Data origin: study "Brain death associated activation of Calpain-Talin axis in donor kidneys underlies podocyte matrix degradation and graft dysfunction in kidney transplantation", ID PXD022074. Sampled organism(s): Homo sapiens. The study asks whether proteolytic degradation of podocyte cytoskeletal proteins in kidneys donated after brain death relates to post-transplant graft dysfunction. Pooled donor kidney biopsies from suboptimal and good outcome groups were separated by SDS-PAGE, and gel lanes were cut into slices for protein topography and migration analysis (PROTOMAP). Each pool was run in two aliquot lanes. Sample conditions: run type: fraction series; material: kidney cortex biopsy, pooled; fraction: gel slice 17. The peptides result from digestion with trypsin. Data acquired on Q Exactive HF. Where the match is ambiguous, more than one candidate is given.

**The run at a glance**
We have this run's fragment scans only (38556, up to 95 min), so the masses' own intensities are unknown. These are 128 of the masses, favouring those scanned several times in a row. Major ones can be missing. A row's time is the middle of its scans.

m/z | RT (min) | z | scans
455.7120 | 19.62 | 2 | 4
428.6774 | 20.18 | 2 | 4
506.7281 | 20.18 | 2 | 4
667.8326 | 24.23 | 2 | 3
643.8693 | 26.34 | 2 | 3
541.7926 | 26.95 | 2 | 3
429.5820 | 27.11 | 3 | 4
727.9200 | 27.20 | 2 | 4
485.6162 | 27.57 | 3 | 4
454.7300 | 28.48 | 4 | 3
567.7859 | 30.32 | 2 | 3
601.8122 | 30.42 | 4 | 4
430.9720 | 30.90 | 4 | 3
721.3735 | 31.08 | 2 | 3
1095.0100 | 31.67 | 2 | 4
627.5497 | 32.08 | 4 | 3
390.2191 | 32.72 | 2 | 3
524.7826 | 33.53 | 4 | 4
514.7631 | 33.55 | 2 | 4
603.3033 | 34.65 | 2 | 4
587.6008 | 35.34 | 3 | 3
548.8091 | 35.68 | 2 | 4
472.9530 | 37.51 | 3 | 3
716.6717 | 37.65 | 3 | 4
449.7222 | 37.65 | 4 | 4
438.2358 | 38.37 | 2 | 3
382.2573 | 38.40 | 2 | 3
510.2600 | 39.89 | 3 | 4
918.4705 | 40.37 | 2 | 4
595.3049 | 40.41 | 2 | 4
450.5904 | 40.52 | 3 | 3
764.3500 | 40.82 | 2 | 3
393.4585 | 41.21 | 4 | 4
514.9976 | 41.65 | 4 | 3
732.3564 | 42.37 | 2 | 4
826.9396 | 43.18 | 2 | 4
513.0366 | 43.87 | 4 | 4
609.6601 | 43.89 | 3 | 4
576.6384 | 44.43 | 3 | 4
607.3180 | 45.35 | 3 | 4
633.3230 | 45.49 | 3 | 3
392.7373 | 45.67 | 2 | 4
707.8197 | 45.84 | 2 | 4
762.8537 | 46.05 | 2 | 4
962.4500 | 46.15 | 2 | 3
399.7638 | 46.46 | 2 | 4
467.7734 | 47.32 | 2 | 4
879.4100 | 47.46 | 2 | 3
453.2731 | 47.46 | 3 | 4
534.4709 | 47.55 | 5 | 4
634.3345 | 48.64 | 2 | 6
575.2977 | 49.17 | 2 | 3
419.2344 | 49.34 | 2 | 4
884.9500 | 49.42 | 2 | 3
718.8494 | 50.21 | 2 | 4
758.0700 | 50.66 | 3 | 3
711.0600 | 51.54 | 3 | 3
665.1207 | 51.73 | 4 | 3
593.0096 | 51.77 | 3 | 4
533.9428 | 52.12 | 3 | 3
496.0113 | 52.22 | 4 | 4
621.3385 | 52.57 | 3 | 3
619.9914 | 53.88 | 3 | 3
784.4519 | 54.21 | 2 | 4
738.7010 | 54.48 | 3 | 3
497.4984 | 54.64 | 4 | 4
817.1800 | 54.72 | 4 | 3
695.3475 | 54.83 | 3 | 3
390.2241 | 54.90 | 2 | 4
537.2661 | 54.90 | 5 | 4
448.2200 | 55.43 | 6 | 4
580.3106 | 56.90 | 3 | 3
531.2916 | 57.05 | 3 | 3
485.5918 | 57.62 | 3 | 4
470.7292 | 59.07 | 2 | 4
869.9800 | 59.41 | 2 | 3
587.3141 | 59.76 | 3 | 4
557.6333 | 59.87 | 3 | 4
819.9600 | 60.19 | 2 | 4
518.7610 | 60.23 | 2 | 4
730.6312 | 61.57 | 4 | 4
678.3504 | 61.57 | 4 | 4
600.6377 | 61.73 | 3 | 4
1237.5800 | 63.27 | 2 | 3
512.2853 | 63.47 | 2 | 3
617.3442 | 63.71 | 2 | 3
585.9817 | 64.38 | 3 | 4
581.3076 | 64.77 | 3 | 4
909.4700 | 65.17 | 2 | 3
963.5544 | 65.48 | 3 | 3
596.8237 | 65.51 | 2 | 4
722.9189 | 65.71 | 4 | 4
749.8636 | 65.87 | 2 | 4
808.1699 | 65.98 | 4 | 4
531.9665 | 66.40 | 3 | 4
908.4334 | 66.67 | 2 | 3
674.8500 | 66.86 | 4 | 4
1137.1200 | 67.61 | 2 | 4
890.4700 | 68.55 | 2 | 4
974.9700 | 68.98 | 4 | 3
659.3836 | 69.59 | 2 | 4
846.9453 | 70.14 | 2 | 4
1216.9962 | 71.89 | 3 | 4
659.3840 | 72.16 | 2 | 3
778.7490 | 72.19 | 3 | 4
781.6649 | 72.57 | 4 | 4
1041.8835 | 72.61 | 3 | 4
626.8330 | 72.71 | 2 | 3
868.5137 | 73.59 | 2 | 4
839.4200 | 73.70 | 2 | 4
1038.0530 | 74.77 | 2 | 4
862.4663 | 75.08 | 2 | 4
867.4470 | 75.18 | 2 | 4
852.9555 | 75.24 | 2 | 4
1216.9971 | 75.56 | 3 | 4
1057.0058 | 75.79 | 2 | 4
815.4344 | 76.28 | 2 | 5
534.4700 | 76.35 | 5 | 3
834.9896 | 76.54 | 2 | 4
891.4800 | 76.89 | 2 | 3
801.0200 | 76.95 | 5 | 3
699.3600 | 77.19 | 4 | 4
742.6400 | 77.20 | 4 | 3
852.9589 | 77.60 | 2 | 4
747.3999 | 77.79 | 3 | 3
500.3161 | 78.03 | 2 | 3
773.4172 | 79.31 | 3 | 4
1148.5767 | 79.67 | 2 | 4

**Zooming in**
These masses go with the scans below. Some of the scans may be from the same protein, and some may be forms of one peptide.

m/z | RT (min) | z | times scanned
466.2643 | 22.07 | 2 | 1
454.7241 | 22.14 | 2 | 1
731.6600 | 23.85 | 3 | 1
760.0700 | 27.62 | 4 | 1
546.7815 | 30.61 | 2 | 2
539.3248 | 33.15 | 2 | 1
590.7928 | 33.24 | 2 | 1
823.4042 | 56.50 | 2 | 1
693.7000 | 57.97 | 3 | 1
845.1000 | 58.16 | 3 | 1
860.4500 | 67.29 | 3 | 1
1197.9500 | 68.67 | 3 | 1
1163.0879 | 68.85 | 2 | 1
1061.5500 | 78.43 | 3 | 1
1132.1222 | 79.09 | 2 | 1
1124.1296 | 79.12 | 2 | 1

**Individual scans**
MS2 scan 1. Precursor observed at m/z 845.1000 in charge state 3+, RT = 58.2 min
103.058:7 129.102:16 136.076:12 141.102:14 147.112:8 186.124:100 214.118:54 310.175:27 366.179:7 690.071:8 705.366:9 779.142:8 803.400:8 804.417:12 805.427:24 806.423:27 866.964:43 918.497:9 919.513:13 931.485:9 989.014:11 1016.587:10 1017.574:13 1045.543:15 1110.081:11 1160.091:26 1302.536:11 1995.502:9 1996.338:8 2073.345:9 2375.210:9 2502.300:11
Labelled peaks: y1 +K 147.112, y2 +Y 310.175, y15(2+) 866.964, y16(2+) +E 931.485, y17(2+) +N(deam) 989.014, y18(2+) +L 1045.543, b2 +NV 214.118, y1-H2O 129.102, a2 186.124, imm. Y 136.076
Match: NVTELN(deam)EPLSNEERNLLSVAYK - very likely

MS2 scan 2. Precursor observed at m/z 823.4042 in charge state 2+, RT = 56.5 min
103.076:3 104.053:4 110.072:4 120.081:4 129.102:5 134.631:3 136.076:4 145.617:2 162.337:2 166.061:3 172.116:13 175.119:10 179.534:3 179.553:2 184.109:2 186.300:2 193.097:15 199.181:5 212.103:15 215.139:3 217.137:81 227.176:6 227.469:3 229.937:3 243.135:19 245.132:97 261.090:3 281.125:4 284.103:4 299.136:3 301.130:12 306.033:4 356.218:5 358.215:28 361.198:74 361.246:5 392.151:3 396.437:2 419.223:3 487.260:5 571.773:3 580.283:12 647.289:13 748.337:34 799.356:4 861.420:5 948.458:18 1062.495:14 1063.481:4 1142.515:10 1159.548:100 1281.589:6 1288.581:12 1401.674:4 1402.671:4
Labelled peaks: y1 +R 175.119, y2 +W 361.198, y5 +GND 647.289, y6 +T 748.337, y7 +I 861.420, y8 +S 948.458, y9 +N 1062.495, y10 +P 1159.548, y10(2+) 580.283, y11 +E 1288.581, y12 +L 1401.674, b2 +ML 245.132, b3 +L 358.215, b4 +E 487.260, y10-NH3 1142.515, a2 217.137, int. PN-CO 184.109, int. LL-CO 199.181, int. PN 212.103, int. IT 215.139, int. LL 227.176, int. LE 243.135, int. PNS-H2O 281.125, int. PNS 299.136, int. LLE 356.218, imm. M 104.053, y12 13C 1402.671
Match: MLLEPNSITGNDWR - near certain

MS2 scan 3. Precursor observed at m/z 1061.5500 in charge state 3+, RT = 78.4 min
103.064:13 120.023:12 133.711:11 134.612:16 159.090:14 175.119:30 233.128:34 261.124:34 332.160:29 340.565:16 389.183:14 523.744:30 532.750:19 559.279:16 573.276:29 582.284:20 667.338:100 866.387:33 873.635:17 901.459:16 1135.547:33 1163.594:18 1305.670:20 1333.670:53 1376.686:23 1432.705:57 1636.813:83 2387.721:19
Labelled peaks: y7 901.459, y9 +SF 1135.547, y11 +GL 1305.670, y12 +A 1376.686, y14 +PY 1636.813, b7 866.387, b9(2+) +PT 532.750, b10(2+) +V 582.284, b12 +LG 1333.670, b12(2+) 667.338, b13 +V 1432.705, y9-H2O(2+) 559.279, b9-H2O(2+) 523.744, b10-H2O(2+) 573.276, int. PY-CO 233.128, int. PY 261.124, int. PYA 332.160, int. PYAG 389.183
Match: TLYHGFM(ox)PTVLGVIPYAGLSFFTYETLK picked at isotope +1 - very likely

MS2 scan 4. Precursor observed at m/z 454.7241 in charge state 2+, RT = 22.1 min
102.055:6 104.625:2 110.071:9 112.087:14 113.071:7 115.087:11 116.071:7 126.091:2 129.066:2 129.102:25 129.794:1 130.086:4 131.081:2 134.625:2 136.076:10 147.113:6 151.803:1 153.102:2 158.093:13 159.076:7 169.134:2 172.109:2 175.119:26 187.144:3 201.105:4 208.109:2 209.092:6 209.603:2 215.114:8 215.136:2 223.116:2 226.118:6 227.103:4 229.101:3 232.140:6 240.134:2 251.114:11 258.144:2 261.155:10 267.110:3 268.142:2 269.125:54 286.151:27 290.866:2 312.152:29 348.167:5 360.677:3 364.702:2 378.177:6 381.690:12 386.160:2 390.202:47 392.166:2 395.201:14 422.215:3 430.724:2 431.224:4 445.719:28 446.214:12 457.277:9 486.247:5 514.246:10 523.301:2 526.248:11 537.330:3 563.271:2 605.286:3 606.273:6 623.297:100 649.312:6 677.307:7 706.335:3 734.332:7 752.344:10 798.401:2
Labelled peaks: y1 +R 175.119, y2 +G 232.140, y3 +Y 395.201, y4 +M 526.248, y5 +P 623.297, y5(2+) 312.152, y6(2+) +R 390.202, b2 +ER 286.151, b4 +PM 514.246, b5 +Y 677.307, b6 +G 734.332, y1-NH3 158.093, y2-NH3 215.114, y3-NH3 378.177, y5-NH3 606.273, y6-NH3(2+) 381.690, b2-H2O 268.142, b2-NH3 269.125, a1 102.055, a4 486.247, a5 649.312, a6 706.335, p-H2O(2+) 445.719, p-NH3(2+) 446.214, int. PM-CO 201.105, int. PM 229.101, int. PMY 392.166, imm. R-NH3 112.087, imm. Y 136.076
Match: ERPMYGR - near certain

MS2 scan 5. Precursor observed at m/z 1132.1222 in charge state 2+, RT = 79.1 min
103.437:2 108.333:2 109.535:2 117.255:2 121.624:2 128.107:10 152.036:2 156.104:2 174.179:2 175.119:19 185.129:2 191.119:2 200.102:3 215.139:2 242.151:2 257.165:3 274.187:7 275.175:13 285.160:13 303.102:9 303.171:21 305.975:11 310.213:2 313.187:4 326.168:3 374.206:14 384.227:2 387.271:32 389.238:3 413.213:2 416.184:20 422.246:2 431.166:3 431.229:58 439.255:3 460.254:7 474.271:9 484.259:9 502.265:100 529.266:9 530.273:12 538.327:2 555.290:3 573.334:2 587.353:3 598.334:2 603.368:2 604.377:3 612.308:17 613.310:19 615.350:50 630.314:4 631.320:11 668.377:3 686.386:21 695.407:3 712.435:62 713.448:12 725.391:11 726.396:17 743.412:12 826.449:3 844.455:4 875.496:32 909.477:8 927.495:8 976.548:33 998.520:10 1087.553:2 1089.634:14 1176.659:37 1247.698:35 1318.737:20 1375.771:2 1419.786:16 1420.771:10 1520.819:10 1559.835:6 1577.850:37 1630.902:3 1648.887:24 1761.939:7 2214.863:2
Labelled peaks: y1 +R 175.119, y2 +V 274.187, y3 +L 387.271, y6 +PLD 712.435, y7 +Y 875.496, y8 +T 976.548, y9 +L 1089.634, y10 +S 1176.659, y11 +A 1247.698, y12 +A 1318.737, y13 +T 1419.786, y14 +T 1520.819, y15 +G 1577.850, b1 +(ac)-L 156.104, b2 +F 303.171, b3 +A 374.206, b4 +G 431.229, b5 +A 502.265, b6 +L 615.350, b7 +A 686.386, b8 +G 743.412, b9 +T 844.455, b18 1761.939, y2-NH3 257.165, y6-NH3 695.407, y15-H2O 1559.835, b2-H2O 285.160, b4-H2O 413.213, b5-H2O 484.259, b7-H2O 668.377, b8-H2O 725.391, b9-H2O 826.449, b10-H2O 927.495, b11-H2O 998.520, a1 128.107, a2 275.175, a5 474.271, a6 587.353, int. AL 185.129, int. AGA 200.102, int. LT 215.139, int. GAL 242.151, int. AGAL 313.187, int. PLDL 439.255, int. PLDLV 538.327
Match: (ac)-LFAGALAGTTAASLTYPLDLVR - very likely

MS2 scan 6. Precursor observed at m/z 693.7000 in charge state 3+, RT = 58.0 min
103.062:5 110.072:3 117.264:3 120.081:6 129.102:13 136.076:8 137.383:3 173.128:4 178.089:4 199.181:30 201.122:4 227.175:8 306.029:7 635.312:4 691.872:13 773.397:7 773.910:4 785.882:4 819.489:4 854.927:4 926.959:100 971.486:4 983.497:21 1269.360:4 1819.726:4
Labelled peaks: y12(2+) 691.872, y13(2+) +Y 773.397, y14(2+) +Y 854.927, y16(2+) +GS 926.959, y17(2+) +L 983.497, b2 +IL 227.175, a2 199.181, imm. F 120.081, imm. Y 136.076
Match: ILGSYYGFRGEALPPWPR - very likely

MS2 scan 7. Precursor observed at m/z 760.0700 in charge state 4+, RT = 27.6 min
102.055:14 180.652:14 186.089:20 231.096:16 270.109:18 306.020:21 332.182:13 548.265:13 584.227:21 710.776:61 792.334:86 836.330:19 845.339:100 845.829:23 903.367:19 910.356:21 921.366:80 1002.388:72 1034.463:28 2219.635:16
Labelled peaks: y5 548.265, y7 +DE 792.334, y8 +E 921.366, y9 +L 1034.463, b2 +TE 231.096, b12(2+) 710.776, b15(2+) +PGD 845.339, b18(2+) +EGQ 1002.388, y8-H2O 903.367, b15-H2O(2+) 836.330, int. PGD 270.109, int. PGDEGQ 584.227, imm. E 102.055
Match: TEC(cam)EGKREDEGEPGDEGQLEDEGSQEK - very likely

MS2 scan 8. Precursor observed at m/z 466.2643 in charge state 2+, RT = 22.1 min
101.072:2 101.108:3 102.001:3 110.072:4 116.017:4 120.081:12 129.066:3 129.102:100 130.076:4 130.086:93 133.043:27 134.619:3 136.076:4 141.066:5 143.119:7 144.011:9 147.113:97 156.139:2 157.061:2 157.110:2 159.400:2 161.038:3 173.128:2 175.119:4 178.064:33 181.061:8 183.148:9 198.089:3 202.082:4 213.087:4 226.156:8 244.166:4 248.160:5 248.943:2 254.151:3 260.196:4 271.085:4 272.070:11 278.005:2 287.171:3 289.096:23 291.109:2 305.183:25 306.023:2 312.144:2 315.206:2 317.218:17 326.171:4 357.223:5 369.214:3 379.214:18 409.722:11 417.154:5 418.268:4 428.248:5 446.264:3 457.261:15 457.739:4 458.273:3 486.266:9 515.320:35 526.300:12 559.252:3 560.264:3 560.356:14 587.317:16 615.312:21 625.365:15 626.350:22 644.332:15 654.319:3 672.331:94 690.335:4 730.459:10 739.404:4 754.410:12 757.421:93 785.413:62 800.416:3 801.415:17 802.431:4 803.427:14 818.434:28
Labelled peaks: y1 +K 147.113, y2 +L 260.196, y3 +G 317.218, y4 +E 446.264, y7 +SRE 818.434, y7(2+) 409.722, b3 +ISR 357.223, b4 +E 486.266, b5 +E 615.312, b6 +G 672.331, b7 +L 785.413, y1-H2O 129.102, y1-NH3 130.086, y4-H2O 428.248, y7-H2O 800.416, y7-NH3 801.415, b6-H2O 654.319, a2 173.128, a4 458.273, a5 587.317, a6 644.332, a7 757.421, p-H2O(2+) 457.261, imm. K 101.108
Match: ISREEGLK - near certain

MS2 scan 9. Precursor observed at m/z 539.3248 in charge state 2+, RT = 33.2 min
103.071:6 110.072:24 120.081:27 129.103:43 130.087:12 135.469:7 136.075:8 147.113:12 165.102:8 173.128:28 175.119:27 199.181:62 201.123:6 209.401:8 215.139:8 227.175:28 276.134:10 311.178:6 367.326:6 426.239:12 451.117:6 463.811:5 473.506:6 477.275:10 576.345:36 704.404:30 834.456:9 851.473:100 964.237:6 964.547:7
Labelled peaks: y1 +R 175.119, y4 +SSK 477.275, y5 +V 576.345, y6 +Q 704.404, y7 +F 851.473, y7(2+) 426.239, y8 +I 964.547, b2 +II 227.175, a2 199.181, int. FQ 276.134, imm. F 120.081
Match: IIFQVSSKR - near certain

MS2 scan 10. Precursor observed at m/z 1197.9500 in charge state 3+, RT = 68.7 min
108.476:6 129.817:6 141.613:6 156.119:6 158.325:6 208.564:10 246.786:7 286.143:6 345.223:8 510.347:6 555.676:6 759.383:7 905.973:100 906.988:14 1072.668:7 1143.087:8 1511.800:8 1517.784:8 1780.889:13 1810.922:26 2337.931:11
Labelled peaks: y3 +AVR 345.223, y13 1517.784, y13(2+) 759.383, y16 +PPV 1810.922, y16(2+) 905.973, b17 1780.889, int. VDA 286.143
Match: GPDPSSPAFRIEDANLIPPVPDDKFQDLVDAVR picked at isotope +1 - toss-up

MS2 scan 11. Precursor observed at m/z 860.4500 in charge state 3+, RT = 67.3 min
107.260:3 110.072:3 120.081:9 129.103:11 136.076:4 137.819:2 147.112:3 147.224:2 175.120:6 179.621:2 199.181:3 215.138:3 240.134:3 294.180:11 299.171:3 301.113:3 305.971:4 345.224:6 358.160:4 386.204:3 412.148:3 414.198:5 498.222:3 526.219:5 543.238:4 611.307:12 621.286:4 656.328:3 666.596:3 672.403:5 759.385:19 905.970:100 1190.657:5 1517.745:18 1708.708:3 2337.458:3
Labelled peaks: y1 +R 175.120, y3 +AV 345.224, y6 +LVD 672.403, y10 1190.657, y13 +PDD 1517.745, y16(2+) +PPV 905.970, b3 +IED 358.160, b5 +AN 543.238, b6 +L 656.328, b14(2+) 759.385, b5-NH3 526.219, a2 215.138, int. PPV 294.180, int. ANL 299.171, int. DAN 301.113, int. DANL 414.198, int. PPVPDD 621.286, imm. F 120.081
Match: IEDANLIPPVPDDKFQDLVDAVR - very likely

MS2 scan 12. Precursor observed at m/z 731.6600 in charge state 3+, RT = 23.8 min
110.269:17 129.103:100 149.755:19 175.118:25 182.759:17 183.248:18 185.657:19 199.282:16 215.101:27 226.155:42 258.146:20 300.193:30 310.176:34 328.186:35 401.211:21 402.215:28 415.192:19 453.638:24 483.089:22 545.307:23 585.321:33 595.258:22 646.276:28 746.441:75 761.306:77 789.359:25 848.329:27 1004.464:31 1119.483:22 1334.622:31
Labelled peaks: y1 +R 175.118, y4 +LQE 545.307, y6 +ED 789.359, y8 +SQ 1004.464, y9 +D 1119.483, b6 646.276, b7 +D 761.306, b8 +S 848.329, y3-NH3 415.192
Match: TDRGTDDSPKDSQEDLQER picked at isotope +1 - very likely

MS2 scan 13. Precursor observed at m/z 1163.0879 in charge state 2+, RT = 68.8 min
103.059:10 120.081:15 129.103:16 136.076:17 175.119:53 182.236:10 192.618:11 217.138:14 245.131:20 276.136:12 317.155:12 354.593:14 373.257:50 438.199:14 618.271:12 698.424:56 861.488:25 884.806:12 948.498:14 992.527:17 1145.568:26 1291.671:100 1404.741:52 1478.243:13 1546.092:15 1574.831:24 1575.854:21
Labelled peaks: y1 +R 175.119, y3 +VV 373.257, y6 +PLD 698.424, y7 +Y 861.488, y8 +S 948.498, y12 1291.671, y13 +I 1404.741, y15 +GL 1574.831, b2 +MI 245.131, a2 217.138, int. FGA 276.136, imm. F 120.081, imm. Y 136.076
Match: MIFGAC(cam)AGLIGQSASYPLDVVR - very likely

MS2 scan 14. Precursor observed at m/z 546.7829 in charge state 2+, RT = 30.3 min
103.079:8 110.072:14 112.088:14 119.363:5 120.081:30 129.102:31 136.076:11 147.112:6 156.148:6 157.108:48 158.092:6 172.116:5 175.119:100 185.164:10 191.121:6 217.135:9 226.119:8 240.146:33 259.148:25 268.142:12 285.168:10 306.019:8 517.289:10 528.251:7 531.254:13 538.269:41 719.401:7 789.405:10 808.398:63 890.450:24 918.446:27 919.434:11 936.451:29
Labelled peaks: y1 +R 175.119, y6 808.398, y7 +Q 936.451, b2 +RQ 285.168, b6 789.405, b7 +E 918.446, y1-H2O 157.108, y1-NH3 158.092, y4-NH3 531.254, y7-NH3 919.434, b2-NH3 268.142, b4-NH3 528.251, a7 890.450, p-NH3(2+) 538.269, int. QP 226.119, imm. R-NH3 112.088, imm. F 120.081, imm. Y 136.076
Match: RQPYPFER - near certain

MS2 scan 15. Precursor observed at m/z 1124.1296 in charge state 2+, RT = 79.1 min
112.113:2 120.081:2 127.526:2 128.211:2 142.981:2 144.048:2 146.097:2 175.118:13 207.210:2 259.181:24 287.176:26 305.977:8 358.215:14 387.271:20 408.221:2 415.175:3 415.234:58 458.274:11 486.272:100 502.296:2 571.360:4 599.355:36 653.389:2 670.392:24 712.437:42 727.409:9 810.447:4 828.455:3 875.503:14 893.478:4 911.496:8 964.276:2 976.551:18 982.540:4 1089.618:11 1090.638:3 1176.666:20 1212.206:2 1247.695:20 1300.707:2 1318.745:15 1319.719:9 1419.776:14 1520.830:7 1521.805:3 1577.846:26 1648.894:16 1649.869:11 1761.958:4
Against scan 5, this peptide measures about 15.99 Da lighter. Shared peaks include that scan's y8, y9, y10, y11, y12, y13, y14 and y15. Moved by the same mass: scan 5's b3 to 358.215, b4 to 415.234, b5 to 486.272, b6 to 599.355, b7 to 670.392.
Labelled peaks: y1 +R 175.118, y3 +LV 387.271, y4 +D 502.296, y6 +PL 712.437, y7 +Y 875.503, y8 +T 976.551, y9 +L 1089.618, y10 +S 1176.666, y11 +A 1247.695, y12 +A 1318.745, y13 +T 1419.776, y14 +T 1520.830, y15 +G 1577.846, y16 +A 1648.894, y17 +L 1761.958, b2 +(+26)-LF 287.176, b3 +A 358.215, b4 +G 415.234, b5 +A 486.272, b6 +L 599.355, b7 +A 670.392, b8 +G 727.409, b9 +T 828.455, y12-H2O 1300.707, b9-H2O 810.447, b10-H2O 911.496, b11-H2O 982.540, a1 112.113, a2 259.181, a5 458.274, a6 571.360, imm. F 120.081
Match: (+26)-LFAGALAGTTAASLTYPLDLVR - very likely

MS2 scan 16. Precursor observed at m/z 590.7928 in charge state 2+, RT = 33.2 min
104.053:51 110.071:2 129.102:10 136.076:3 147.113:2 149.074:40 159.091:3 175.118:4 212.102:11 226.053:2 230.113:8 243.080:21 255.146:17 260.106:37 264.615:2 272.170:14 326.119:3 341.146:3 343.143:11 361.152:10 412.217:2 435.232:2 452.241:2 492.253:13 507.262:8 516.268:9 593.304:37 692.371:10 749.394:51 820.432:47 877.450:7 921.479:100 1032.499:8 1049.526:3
Labelled peaks: y1 +R 175.118, y2 +P 272.170, y3 +Y 435.232, y4 +G 492.253, y5 +T 593.304, y6 +V 692.371, y7 +G 749.394, y8 +A 820.432, y9 +T 921.479, y10 +Q 1049.526, b2 +MQ 260.106, b3 +T 361.152, y2-NH3 255.146, y9-H2O(2+) 452.241, y10-NH3 1032.499, y10-H2O(2+) 516.268, b2-NH3 243.080, b3-H2O 343.143, int. QT-H2O 212.102, int. QT 230.113, imm. M 104.053, imm. Y 136.076
Match: MQTAGVTGYPR - near certain

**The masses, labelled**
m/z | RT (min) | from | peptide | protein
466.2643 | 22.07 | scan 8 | ISREEGLK | SLC25A42 (or a close relative)
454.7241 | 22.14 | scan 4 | ERPMYGR | EMD
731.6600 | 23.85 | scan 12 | TDRGTDDSPKDSQEDLQER picked at isotope +1 | TCEAL3 (or a close relative)
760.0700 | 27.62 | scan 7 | TEC(cam)EGKREDEGEPGDEGQLEDEGSQEK | TCEAL3
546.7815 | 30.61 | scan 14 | RQPYPFER | SLC25A42
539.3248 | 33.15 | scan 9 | IIFQVSSKR | SLC25A42
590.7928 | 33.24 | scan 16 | MQTAGVTGYPR | SLC25A42
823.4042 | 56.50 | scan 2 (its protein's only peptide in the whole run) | MLLEPNSITGNDWR | UNC5CL (rests on one peptide)
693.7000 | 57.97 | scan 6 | ILGSYYGFRGEALPPWPR | SLC25A42
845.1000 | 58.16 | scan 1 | NVTELN(deam)EPLSNEERNLLSVAYK | YWHAG
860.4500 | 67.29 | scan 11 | IEDANLIPPVPDDKFQDLVDAVR | THBS1
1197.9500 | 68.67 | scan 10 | GPDPSSPAFRIEDANLIPPVPDDKFQDLVDAVR picked at isotope +1 (uncertain) | THBS1, if the peptide is right
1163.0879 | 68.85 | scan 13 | MIFGAC(cam)AGLIGQSASYPLDVVR | SLC25A42
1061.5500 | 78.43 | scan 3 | TLYHGFM(ox)PTVLGVIPYAGLSFFTYETLK picked at isotope +1 | SLC25A42
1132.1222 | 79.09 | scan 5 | (ac)-LFAGALAGTTAASLTYPLDLVR | SLC25A42
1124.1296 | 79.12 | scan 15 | (+26)-LFAGALAGTTAASLTYPLDLVR | SLC25A42

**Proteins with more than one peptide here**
- Scans 3, 5, 6, 8, 9, 13, 14, 15 and 16: 8 peptides of Mitochondrial coenzyme A transporter SLC25A42 (SLC25A42, Q86VD7). These scans cover residues 59-67, 117-156, 177-212, 222-251 and 254-264 of its 318 residues. 1 of the peptides could also come from a close relative.
- Scans 7 and 12: 2 peptides of Transcription elongation factor A protein-like 3 (TCEAL3, Q969E4). These scans cover residues 42-68 and 114-132 of its 200 residues. 1 of the peptides could also come from a close relative.